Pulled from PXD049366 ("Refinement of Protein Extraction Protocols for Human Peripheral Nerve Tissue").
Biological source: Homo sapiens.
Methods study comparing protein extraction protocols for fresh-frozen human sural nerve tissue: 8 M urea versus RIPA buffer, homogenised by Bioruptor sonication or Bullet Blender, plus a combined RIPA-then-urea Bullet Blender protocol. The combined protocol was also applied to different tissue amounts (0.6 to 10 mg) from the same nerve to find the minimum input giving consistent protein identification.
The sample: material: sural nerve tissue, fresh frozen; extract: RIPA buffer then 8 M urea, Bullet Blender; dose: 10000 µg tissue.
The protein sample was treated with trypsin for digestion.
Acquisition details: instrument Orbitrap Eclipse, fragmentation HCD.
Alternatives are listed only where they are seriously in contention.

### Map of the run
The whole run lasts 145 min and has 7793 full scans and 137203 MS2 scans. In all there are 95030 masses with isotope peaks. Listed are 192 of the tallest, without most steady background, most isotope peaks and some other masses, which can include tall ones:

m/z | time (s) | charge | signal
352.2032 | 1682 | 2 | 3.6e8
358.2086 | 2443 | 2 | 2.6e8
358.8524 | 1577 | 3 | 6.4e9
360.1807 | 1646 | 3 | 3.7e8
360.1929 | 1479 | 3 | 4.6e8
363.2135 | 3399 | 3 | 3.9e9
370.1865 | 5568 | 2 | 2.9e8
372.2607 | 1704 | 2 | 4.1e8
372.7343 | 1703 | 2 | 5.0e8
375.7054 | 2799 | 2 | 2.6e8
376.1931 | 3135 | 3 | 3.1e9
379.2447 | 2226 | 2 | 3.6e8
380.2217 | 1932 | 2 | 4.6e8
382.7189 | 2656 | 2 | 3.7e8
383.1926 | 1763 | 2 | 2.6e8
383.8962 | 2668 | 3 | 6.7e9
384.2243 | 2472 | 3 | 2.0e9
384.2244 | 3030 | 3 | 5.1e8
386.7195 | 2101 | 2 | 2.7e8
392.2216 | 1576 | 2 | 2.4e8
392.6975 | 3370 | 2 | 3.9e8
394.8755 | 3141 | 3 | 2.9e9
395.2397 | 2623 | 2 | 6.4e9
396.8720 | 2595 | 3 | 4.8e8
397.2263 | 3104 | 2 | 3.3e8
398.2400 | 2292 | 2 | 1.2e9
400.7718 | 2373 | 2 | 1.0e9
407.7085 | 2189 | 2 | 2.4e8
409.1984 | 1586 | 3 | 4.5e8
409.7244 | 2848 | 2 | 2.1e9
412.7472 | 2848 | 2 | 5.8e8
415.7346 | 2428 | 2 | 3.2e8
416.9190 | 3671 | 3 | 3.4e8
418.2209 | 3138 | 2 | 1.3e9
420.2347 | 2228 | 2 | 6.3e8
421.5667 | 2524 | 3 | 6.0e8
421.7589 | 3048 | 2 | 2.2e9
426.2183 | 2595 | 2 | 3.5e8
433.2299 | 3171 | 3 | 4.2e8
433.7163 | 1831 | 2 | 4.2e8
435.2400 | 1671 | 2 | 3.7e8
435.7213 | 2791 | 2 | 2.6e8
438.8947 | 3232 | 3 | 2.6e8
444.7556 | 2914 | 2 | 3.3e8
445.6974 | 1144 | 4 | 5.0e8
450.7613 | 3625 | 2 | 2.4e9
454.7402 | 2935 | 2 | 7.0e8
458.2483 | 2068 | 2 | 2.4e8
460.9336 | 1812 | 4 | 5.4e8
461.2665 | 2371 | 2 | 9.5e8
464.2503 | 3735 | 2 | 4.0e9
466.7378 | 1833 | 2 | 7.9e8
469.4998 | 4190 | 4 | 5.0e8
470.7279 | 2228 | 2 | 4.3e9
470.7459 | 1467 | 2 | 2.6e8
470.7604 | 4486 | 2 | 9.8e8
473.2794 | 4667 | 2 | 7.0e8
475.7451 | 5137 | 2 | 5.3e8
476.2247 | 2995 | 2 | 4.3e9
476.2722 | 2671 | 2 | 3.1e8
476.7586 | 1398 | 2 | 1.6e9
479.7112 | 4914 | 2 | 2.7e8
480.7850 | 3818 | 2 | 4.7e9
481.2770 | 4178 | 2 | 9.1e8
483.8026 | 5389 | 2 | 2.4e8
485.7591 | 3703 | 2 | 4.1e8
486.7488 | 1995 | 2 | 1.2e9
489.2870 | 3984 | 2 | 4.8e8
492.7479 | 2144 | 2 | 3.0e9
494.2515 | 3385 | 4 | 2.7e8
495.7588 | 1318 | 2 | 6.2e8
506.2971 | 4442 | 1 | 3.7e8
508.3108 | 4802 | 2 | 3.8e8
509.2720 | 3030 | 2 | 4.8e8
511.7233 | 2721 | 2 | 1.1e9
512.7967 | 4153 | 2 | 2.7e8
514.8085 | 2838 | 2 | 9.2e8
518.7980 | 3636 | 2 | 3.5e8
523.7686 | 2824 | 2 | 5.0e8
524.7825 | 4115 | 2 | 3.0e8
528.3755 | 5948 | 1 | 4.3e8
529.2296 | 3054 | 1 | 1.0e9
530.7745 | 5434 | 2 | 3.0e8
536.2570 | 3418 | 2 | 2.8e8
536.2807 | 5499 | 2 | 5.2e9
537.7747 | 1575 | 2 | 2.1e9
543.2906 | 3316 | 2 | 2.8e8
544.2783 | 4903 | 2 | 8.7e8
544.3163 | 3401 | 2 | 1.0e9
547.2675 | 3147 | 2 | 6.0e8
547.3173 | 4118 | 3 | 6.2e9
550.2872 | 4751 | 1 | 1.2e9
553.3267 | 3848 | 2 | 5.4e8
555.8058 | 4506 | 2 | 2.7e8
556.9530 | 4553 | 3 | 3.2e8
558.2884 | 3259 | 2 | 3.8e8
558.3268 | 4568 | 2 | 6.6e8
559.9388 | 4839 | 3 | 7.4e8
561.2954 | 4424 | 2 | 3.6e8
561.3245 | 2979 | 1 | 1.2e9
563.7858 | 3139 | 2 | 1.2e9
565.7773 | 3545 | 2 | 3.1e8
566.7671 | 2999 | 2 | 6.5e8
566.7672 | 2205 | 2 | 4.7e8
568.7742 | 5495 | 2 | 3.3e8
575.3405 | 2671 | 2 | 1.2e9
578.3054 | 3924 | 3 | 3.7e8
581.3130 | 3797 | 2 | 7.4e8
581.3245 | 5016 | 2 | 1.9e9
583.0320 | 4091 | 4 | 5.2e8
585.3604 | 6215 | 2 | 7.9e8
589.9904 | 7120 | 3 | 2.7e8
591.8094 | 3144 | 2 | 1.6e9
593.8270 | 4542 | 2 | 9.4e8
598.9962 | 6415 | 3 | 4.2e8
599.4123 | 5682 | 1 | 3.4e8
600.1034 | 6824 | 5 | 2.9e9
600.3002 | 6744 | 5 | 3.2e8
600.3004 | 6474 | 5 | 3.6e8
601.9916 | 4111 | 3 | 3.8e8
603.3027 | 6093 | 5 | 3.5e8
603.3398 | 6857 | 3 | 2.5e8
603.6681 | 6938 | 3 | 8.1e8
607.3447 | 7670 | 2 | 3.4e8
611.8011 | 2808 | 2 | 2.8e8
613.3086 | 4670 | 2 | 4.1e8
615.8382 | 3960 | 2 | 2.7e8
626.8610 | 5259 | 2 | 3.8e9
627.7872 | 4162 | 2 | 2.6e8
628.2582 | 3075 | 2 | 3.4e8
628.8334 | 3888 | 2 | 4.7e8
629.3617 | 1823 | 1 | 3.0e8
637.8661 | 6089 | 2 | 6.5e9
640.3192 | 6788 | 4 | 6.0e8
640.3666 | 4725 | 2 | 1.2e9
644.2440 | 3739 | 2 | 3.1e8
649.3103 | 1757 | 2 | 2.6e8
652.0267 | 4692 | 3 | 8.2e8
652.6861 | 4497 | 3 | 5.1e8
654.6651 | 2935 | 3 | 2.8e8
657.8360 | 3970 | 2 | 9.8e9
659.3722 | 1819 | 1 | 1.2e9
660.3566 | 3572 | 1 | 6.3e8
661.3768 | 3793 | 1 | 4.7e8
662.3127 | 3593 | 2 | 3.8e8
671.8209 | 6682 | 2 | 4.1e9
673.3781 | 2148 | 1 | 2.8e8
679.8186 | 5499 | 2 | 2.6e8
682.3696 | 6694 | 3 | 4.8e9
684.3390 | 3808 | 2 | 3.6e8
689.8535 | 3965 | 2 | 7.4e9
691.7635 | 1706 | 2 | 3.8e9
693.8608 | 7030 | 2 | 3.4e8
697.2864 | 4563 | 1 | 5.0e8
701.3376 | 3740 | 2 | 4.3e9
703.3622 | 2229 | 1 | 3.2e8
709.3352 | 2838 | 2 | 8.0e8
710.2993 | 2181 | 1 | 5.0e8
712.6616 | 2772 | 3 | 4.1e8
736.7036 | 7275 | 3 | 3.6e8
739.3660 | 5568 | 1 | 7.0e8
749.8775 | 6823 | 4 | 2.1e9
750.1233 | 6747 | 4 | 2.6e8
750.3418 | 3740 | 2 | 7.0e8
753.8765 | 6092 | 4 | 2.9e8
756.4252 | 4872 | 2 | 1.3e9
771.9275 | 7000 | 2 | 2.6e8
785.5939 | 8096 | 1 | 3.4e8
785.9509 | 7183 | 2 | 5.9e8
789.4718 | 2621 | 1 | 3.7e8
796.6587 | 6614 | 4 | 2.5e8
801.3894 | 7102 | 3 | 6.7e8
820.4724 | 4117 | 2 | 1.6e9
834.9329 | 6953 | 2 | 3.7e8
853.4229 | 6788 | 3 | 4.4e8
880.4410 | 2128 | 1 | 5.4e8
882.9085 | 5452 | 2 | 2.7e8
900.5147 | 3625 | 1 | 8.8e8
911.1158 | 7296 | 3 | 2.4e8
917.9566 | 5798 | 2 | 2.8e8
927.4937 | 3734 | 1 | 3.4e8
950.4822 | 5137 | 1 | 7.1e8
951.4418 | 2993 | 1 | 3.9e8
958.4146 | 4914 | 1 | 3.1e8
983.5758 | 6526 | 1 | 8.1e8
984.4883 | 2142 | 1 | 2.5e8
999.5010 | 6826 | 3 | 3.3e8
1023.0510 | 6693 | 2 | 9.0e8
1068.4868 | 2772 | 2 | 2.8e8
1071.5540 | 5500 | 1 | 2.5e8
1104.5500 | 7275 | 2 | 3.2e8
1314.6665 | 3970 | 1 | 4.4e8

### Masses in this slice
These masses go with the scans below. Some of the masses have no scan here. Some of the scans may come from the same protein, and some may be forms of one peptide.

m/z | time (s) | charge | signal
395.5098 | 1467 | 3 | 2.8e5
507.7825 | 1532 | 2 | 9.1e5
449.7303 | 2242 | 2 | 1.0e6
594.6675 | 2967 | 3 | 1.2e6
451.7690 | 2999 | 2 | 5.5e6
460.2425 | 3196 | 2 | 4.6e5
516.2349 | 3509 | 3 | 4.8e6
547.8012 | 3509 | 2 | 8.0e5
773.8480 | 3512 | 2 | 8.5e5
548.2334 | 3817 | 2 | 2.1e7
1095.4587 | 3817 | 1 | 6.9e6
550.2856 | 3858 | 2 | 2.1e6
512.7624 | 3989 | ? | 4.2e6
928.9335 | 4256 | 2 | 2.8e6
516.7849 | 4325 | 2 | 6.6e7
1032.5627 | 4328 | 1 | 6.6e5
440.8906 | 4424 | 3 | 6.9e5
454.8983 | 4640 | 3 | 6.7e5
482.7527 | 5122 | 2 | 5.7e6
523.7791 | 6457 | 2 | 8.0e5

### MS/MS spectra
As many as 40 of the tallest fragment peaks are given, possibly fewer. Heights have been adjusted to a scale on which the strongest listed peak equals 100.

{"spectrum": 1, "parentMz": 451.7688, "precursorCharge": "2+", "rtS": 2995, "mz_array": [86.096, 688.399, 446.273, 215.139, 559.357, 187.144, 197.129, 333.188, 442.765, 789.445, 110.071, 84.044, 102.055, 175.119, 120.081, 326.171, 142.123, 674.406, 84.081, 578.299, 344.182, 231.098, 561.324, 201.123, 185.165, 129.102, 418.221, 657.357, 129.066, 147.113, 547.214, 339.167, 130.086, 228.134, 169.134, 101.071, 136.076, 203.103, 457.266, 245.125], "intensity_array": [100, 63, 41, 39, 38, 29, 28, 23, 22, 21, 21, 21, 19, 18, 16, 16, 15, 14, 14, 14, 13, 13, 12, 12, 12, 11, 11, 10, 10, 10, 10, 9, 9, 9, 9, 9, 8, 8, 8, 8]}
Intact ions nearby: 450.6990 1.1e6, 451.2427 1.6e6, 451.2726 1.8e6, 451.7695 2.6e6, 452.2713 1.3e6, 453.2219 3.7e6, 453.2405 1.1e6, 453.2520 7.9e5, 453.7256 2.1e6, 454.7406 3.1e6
ID: LTEIIASR (99%)
Peak annotations: 86.096 L/I immonium, 688.399 y6, 446.273 y4, 215.139 b2, 559.357 y5, 187.144 a2, 197.129 b2-H2O, 333.188 y3, 442.765 p-H2O^2, 789.445 y7, 84.044 E-H2O immonium, 102.055 E immonium, 175.119 y1, 326.171 b3-H2O, 344.182 b3, 231.098 int. TE, 203.103 int. TE-CO, 457.266 b4, 245.125 y2-NH3

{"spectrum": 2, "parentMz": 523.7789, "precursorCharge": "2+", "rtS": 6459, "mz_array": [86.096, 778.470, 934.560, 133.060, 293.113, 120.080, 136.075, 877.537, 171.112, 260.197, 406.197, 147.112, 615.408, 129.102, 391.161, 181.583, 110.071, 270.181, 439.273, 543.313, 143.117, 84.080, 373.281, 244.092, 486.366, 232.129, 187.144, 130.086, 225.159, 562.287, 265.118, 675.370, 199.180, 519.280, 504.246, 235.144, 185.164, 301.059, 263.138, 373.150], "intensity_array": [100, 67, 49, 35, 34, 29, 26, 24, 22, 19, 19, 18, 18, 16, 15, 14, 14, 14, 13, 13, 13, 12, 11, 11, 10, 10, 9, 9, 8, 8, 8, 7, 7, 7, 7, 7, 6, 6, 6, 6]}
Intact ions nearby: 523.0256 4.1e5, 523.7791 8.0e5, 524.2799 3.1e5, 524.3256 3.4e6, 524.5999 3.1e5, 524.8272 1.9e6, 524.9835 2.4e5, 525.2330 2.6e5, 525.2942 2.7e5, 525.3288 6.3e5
ID: ENFIPTIVN (99%)
Peak annotations: 86.096 L/I immonium, 133.060 y1, 120.080 F immonium, 391.161 b3, 543.313 y5, 244.092 b2, 232.129 y2, 504.246 b4, 373.150 b3-H2O

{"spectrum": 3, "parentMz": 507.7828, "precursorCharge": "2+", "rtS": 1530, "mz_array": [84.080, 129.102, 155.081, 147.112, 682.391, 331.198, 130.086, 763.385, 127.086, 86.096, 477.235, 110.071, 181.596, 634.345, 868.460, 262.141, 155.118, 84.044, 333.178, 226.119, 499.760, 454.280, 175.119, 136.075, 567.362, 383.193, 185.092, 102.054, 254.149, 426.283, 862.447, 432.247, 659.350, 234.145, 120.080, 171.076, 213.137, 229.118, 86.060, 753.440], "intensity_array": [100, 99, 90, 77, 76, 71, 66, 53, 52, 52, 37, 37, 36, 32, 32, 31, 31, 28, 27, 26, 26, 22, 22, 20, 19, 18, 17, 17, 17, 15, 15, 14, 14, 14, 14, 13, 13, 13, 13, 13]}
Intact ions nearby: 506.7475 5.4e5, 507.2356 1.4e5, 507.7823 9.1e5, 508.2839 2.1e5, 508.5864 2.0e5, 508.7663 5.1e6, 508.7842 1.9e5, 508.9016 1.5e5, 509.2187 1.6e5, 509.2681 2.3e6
ID: RTPVIDADK (99%)
Peak annotations: 84.080 K-NH3 immonium, 129.102 y1-H2O, 147.112 y1, 682.391 b6, 130.086 y1-NH3, 86.096 L/I immonium, 868.460 b8, 262.141 y2, 333.178 y3, 454.280 b4, 567.362 b5, 426.283 a4, 753.440 b7

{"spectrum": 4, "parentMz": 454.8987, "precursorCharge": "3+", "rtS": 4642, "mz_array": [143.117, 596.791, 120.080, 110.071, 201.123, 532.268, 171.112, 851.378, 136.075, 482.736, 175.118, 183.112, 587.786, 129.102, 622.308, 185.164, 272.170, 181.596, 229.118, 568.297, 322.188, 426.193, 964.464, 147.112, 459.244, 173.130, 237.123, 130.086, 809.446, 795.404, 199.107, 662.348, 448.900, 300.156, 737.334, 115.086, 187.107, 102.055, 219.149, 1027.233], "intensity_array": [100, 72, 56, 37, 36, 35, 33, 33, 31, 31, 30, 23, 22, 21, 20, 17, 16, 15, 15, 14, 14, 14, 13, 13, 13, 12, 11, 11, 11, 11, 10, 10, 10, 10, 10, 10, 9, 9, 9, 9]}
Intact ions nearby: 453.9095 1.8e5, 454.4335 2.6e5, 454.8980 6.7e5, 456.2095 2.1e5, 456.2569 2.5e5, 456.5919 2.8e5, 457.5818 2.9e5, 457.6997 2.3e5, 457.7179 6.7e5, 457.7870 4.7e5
ID: GLEVINDYHFR (99%)
Peak annotations: 143.117 a2, 596.791 y9^2, 120.080 F immonium, 110.071 H immonium, 201.123 int. EV-CO, 532.268 y8^2, 171.112 b2, 851.378 y6, 136.075 Y immonium, 482.736 y7^2, 175.118 y1, 587.786 y9-H2O^2, 622.308 y4, 229.118 int. EV, 322.188 y2, 426.193 y6^2, 964.464 y7, 459.244 y3, 448.900 p-H2O^3, 300.156 b3, 737.334 y5, 102.055 E immonium

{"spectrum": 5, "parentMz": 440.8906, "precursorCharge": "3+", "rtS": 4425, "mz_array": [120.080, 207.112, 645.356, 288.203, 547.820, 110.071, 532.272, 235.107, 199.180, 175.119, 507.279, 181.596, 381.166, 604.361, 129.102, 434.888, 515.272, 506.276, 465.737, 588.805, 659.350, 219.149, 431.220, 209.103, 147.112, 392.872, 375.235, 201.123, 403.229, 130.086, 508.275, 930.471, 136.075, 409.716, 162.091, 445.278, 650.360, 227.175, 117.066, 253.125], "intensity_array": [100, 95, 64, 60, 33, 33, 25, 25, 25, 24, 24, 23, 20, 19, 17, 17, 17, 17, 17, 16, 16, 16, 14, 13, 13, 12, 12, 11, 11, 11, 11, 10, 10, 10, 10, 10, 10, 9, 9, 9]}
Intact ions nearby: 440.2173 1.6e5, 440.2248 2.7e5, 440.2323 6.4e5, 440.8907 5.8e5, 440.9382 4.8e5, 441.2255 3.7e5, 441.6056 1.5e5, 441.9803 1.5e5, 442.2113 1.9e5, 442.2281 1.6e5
ID: GSFVN[Deamidated]GVFEVHK (80%)
Peak annotations: 120.080 F immonium, 110.071 H immonium, 129.102 y1-H2O, 434.888 p-H2O^3, 515.272 y9^2, 465.737 y8^2, 588.805 y10^2, 659.350 y5, 147.112 y1, 392.872 y10^3, 130.086 y1-NH3, 930.471 y8, 117.066 a2

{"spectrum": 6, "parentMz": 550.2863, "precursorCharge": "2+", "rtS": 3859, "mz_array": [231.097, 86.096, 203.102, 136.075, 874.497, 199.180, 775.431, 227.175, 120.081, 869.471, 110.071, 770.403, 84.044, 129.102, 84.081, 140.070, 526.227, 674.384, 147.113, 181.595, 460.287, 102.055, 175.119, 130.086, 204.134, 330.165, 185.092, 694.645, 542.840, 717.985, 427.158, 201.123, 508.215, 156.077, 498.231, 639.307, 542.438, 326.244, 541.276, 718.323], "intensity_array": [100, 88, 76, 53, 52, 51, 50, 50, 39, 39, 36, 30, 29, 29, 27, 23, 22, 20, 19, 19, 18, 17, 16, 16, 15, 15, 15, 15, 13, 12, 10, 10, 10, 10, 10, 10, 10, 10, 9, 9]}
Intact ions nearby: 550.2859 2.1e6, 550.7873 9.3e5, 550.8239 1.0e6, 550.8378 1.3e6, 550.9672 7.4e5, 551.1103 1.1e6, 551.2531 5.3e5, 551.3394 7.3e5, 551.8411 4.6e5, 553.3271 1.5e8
ID: TEVSEFFLK (90%)
Peak annotations: 231.097 b2, 86.096 L/I immonium, 203.102 a2, 120.081 F immonium, 869.471 y7, 770.403 y6, 84.044 E-H2O immonium, 129.102 y1-H2O, 84.081 K-NH3 immonium, 147.113 y1, 102.055 E immonium, 130.086 y1-NH3, 330.165 b3, 541.276 p-H2O^2

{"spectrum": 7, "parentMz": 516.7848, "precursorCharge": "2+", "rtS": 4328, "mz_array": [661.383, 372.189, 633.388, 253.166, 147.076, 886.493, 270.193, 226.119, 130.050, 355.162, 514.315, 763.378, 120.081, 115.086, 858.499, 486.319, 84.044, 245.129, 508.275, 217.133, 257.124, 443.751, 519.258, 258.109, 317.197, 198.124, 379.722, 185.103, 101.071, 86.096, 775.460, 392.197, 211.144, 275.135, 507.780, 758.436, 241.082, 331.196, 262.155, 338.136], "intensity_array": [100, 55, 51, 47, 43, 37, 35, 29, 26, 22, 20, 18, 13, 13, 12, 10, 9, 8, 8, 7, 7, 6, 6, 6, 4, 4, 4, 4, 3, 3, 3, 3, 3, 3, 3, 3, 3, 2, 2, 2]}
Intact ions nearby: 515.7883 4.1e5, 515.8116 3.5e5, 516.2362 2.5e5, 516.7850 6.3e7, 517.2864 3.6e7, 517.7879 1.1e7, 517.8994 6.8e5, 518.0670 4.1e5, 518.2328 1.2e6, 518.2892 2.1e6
ID: IRPFFPQQ (99%)
Peak annotations: 661.383 b5, 372.189 y3, 633.388 a5, 253.166 b2-NH3, 147.076 y1, 886.493 b7, 270.193 b2, 226.119 int. PQ, 130.050 y1-NH3, 355.162 y3-NH3, 514.315 b4, 763.378 y6, 120.081 F immonium, 858.499 a7, 486.319 a4, 84.044 Q-NH3 immonium, 245.129 int. PF, 508.275 p-NH3^2, 217.133 int. PF-CO, 257.124 y2-H2O, 443.751 b7^2, 519.258 y4, 258.109 y2-NH3, 198.124 int. PQ-CO, 379.722 b6^2, 101.071 Q immonium, 86.096 L/I immonium, 392.197 int. PFF, 275.135 y2, 507.780 p-H2O^2, 758.436 b6, 331.196 b5^2

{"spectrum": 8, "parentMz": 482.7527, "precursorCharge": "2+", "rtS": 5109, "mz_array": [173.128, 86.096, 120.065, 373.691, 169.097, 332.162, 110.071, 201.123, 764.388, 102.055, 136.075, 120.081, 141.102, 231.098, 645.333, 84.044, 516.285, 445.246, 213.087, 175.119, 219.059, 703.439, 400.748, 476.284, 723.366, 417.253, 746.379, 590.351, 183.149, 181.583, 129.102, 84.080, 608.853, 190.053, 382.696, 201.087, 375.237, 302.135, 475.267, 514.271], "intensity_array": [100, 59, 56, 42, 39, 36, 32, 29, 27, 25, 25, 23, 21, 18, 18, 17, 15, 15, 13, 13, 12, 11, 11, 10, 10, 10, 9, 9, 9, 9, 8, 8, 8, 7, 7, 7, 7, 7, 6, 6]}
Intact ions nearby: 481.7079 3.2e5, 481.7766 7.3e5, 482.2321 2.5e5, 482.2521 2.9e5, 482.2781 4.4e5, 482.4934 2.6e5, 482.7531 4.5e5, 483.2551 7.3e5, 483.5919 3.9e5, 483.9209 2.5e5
ID: SIPAYLAET (35%)
Peak annotations: 173.128 a2, 86.096 L/I immonium, 120.065 y1, 169.097 int. PA, 332.162 int. PAY, 201.123 b2, 764.388 y7, 102.055 y1-H2O, 136.075 Y immonium, 141.102 int. PA-CO, 231.098 y2-H2O, 84.044 E-H2O immonium, 516.285 int. PAYLA, 445.246 int. IPAY, 746.379 y7-H2O, 201.087 int. AE, 302.135 y3-H2O, 514.271 b5-H2O

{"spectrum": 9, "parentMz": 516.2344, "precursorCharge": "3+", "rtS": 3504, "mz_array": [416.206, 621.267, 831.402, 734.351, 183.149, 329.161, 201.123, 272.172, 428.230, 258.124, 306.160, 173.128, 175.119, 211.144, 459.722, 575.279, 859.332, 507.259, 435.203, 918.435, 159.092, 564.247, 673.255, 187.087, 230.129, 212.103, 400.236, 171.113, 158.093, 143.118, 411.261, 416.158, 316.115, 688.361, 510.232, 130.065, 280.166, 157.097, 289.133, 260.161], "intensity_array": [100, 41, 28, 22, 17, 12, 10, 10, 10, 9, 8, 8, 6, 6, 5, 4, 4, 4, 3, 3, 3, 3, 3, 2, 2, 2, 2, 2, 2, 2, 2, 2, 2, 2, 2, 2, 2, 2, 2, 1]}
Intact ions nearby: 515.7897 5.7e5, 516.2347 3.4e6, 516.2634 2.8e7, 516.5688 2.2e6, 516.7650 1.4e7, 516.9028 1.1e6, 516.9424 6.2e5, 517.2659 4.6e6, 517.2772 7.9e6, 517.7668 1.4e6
ID: DRDNDGWLTSDPR (85%)
Peak annotations: 272.172 y2, 175.119 y1, 575.279 y5, 859.332 b7, 159.092 W immonium, 673.255 b6, 158.093 y1-NH3, 688.361 y6, 510.232 p-H2O^3

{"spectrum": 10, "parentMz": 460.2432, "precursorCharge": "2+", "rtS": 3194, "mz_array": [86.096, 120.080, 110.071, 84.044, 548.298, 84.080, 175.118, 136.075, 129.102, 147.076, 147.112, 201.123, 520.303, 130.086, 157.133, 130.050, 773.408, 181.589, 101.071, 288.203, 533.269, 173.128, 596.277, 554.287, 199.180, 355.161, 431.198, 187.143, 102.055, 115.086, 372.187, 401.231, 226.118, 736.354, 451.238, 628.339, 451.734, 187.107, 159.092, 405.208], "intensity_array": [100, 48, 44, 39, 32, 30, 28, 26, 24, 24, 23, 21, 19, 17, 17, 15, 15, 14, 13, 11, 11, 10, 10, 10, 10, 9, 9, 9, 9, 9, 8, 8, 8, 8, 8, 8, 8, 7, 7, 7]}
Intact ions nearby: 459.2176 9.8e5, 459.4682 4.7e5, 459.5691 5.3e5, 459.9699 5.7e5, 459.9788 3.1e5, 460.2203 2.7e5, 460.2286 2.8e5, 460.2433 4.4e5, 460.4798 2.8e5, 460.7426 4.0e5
Against scan 7, the neutral mass is about 113.08 Da lighter. Recurring here: that scan's y1 and y3. Moved by the same mass: that scan's b4 to 401.231 (b3 here), b5 to 548.298 (b4 here), b7 to 773.408 (b6 here).
ID: RPFFPQQ (75%)
Peak annotations: 120.080 F immonium, 84.044 Q-NH3 immonium, 548.298 b4, 147.076 y1, 520.303 a4, 130.050 y1-NH3, 773.408 b6, 101.071 Q immonium, 355.161 y3-NH3, 372.187 y3, 401.231 b3, 451.238 p-H2O^2, 451.734 p-NH3^2

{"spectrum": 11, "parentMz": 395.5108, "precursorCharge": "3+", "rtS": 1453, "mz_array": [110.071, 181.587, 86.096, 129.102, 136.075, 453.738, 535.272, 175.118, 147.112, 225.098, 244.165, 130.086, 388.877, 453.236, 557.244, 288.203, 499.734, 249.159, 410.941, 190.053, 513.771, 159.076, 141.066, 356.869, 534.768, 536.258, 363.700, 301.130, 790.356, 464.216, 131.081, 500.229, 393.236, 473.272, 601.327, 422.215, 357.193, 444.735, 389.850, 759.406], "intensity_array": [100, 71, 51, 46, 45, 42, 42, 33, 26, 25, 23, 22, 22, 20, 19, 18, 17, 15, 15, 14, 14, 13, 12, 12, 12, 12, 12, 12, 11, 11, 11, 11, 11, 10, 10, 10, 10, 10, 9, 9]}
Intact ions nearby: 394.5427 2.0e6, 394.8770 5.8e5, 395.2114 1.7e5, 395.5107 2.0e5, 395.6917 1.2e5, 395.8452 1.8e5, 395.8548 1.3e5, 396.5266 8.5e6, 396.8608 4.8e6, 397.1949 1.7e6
ID: ADAHEEDELR (99%)
Peak annotations: 110.071 H immonium, 86.096 L/I immonium, 175.118 y1, 557.244 y9^2, 288.203 y2, 499.734 y8^2, 159.076 a2, 790.356 y6, 464.216 y7^2

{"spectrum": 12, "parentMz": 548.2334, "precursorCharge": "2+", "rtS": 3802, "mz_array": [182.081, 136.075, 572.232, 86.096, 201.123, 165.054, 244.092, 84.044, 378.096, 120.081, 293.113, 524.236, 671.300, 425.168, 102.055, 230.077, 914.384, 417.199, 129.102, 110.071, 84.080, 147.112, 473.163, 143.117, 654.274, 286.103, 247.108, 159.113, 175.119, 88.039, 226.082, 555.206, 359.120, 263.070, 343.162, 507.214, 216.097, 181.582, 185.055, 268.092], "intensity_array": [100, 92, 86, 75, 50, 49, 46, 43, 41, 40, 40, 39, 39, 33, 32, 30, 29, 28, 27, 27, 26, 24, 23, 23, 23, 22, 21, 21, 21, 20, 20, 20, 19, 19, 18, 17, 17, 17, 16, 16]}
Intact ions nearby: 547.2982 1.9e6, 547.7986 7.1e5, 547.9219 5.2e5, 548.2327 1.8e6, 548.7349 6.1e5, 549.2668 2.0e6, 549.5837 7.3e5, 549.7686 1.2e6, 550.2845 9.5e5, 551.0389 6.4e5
ID: DNENVVNEY (99%)
Peak annotations: 182.081 y1, 136.075 Y immonium, 572.232 b5, 244.092 int. NE, 84.044 E-H2O immonium, 293.113 y2-H2O, 524.236 y4, 671.300 b6, 425.168 y3, 102.055 E immonium, 230.077 b2, 914.384 b8, 473.163 b4, 654.274 b6-NH3, 88.039 a1, 226.082 int. NE-H2O, 555.206 b5-NH3, 359.120 b3, 343.162 int. ENV, 507.214 y4-NH3, 216.097 int. NE-CO

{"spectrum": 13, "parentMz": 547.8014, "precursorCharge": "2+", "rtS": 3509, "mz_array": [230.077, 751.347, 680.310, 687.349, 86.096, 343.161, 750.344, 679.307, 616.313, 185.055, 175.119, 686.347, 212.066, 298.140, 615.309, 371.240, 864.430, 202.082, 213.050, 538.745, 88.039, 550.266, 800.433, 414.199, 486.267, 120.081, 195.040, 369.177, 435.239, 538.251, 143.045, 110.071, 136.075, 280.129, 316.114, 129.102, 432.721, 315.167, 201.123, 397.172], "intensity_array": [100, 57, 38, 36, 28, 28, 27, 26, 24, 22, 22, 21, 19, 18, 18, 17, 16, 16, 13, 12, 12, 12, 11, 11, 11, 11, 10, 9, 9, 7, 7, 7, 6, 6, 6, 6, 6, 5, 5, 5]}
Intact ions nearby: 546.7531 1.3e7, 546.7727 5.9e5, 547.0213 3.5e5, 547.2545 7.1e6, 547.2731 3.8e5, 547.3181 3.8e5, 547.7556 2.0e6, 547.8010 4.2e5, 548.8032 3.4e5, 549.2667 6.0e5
ID: unknown

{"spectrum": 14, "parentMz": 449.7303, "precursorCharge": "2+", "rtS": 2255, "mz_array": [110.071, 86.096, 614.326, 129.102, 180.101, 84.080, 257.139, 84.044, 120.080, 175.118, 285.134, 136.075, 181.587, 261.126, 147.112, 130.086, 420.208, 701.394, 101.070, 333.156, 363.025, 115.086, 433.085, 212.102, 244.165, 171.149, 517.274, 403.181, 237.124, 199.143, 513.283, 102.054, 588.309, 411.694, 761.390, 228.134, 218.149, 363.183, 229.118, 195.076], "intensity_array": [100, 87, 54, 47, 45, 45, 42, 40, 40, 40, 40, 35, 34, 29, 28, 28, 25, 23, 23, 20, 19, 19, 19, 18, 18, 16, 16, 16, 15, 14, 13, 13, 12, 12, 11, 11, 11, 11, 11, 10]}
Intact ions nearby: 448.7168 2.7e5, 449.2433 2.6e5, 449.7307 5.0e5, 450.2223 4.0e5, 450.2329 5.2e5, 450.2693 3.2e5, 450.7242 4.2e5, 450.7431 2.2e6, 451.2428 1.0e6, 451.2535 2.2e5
ID: HFPNIDR (95%)
Peak annotations: 110.071 H immonium, 86.096 L/I immonium, 614.326 y5, 257.139 a2, 120.080 F immonium, 175.118 y1, 285.134 b2, 517.274 y4, 761.390 y6

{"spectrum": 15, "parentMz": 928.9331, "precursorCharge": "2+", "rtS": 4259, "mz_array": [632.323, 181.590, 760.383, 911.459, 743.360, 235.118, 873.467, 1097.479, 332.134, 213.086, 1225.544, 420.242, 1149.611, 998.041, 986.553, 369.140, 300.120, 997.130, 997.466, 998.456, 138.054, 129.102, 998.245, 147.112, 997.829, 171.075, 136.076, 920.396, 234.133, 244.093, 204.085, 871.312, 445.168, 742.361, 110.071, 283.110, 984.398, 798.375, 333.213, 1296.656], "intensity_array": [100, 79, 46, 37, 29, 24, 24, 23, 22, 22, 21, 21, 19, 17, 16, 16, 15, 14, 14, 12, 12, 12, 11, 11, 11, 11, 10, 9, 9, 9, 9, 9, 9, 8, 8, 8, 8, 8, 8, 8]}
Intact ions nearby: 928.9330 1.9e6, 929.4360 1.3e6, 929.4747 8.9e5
ID: GGETSEM[Oxidation]YLIQPDSSVK (99%)
Peak annotations: 632.323 y6, 760.383 y7, 743.360 y7-NH3, 873.467 y8, 1097.479 b10, 213.086 int. PD, 1225.544 b11, 420.242 y4, 1149.611 y10, 986.553 y9, 300.120 int. PDS, 129.102 y1-H2O, 147.112 y1, 136.076 Y immonium, 920.396 b9-CH4SO, 244.093 b3, 871.312 b8, 984.398 b9, 798.375 y14-H2O^2, 333.213 y3, 1296.656 y11

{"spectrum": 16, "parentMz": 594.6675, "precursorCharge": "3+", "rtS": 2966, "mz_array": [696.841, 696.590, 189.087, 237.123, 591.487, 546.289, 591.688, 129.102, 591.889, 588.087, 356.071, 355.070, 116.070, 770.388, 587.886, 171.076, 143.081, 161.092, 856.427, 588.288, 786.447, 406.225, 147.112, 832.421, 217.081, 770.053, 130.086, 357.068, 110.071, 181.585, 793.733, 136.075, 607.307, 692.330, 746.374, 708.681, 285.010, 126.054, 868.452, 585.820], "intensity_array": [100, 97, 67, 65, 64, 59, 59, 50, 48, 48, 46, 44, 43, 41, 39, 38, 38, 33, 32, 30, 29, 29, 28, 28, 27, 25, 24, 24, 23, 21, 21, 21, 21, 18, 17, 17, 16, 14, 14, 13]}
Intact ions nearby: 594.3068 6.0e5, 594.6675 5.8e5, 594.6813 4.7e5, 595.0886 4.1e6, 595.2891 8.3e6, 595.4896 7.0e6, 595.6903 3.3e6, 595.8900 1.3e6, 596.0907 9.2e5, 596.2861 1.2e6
ID: RTPVIDADKPVSSQLR (60%)
Peak annotations: 786.447 y7, 868.452 b8

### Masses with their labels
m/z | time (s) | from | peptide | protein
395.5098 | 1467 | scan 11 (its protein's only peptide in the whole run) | ADAHEEDELR | CCDC93 (rests on one peptide)
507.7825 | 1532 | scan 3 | RTPVIDADK | DYNC1H1
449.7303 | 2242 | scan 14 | HFPNIDR | DYNC1H1
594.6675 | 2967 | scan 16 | RTPVIDADKPVSSQLR (uncertain) | DYNC1H1, if the peptide is right
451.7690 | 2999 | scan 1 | LTEIIASR | ANXA5
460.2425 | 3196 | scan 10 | RPFFPQQ (uncertain) | FGB, if the peptide is right
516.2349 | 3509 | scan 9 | DRDNDGWLTSDPR | FGB
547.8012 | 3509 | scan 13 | unknown | -
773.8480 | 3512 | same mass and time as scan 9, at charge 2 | DRDNDGWLTSDPR | FGB
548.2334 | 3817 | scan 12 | DNENVVNEY | FGB
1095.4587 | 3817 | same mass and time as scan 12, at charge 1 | DNENVVNEY | FGB
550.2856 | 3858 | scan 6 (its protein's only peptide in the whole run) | TEVSEFFLK | OR13J1 (rests on one peptide)
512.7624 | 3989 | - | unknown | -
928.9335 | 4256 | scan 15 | GGETSEM[Oxidation]YLIQPDSSVK | FGB
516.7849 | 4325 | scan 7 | IRPFFPQQ | FGB
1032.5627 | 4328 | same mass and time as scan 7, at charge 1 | IRPFFPQQ | FGB
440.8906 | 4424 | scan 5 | GSFVN[Deamidated]GVFEVHK (uncertain) | IFI16, if the peptide is right
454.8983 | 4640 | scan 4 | GLEVINDYHFR | IFI16 (or a close relative)
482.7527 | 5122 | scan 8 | SIPAYLAET (only a guess) | ANXA5, if the peptide is right
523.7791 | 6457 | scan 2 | ENFIPTIVN | DYNC1H1

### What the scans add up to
- Scans 2, 3 and 14: 3 peptides of Cytoplasmic dynein 1 heavy chain 1 (DYNC1H1, Q14204). These scans cover residues 121-129, 2857-2863 and 3345-3353 of its 4646 residues. Scan 16 may belong here too.
- Scans 7, 9, 12 and 15: 4 peptides of Fibrinogen beta chain (FGB, P02675). These scans cover residues 164-172, 248-264, 409-421 and 484-491 of its 491 residues. Scan 10 may belong here too.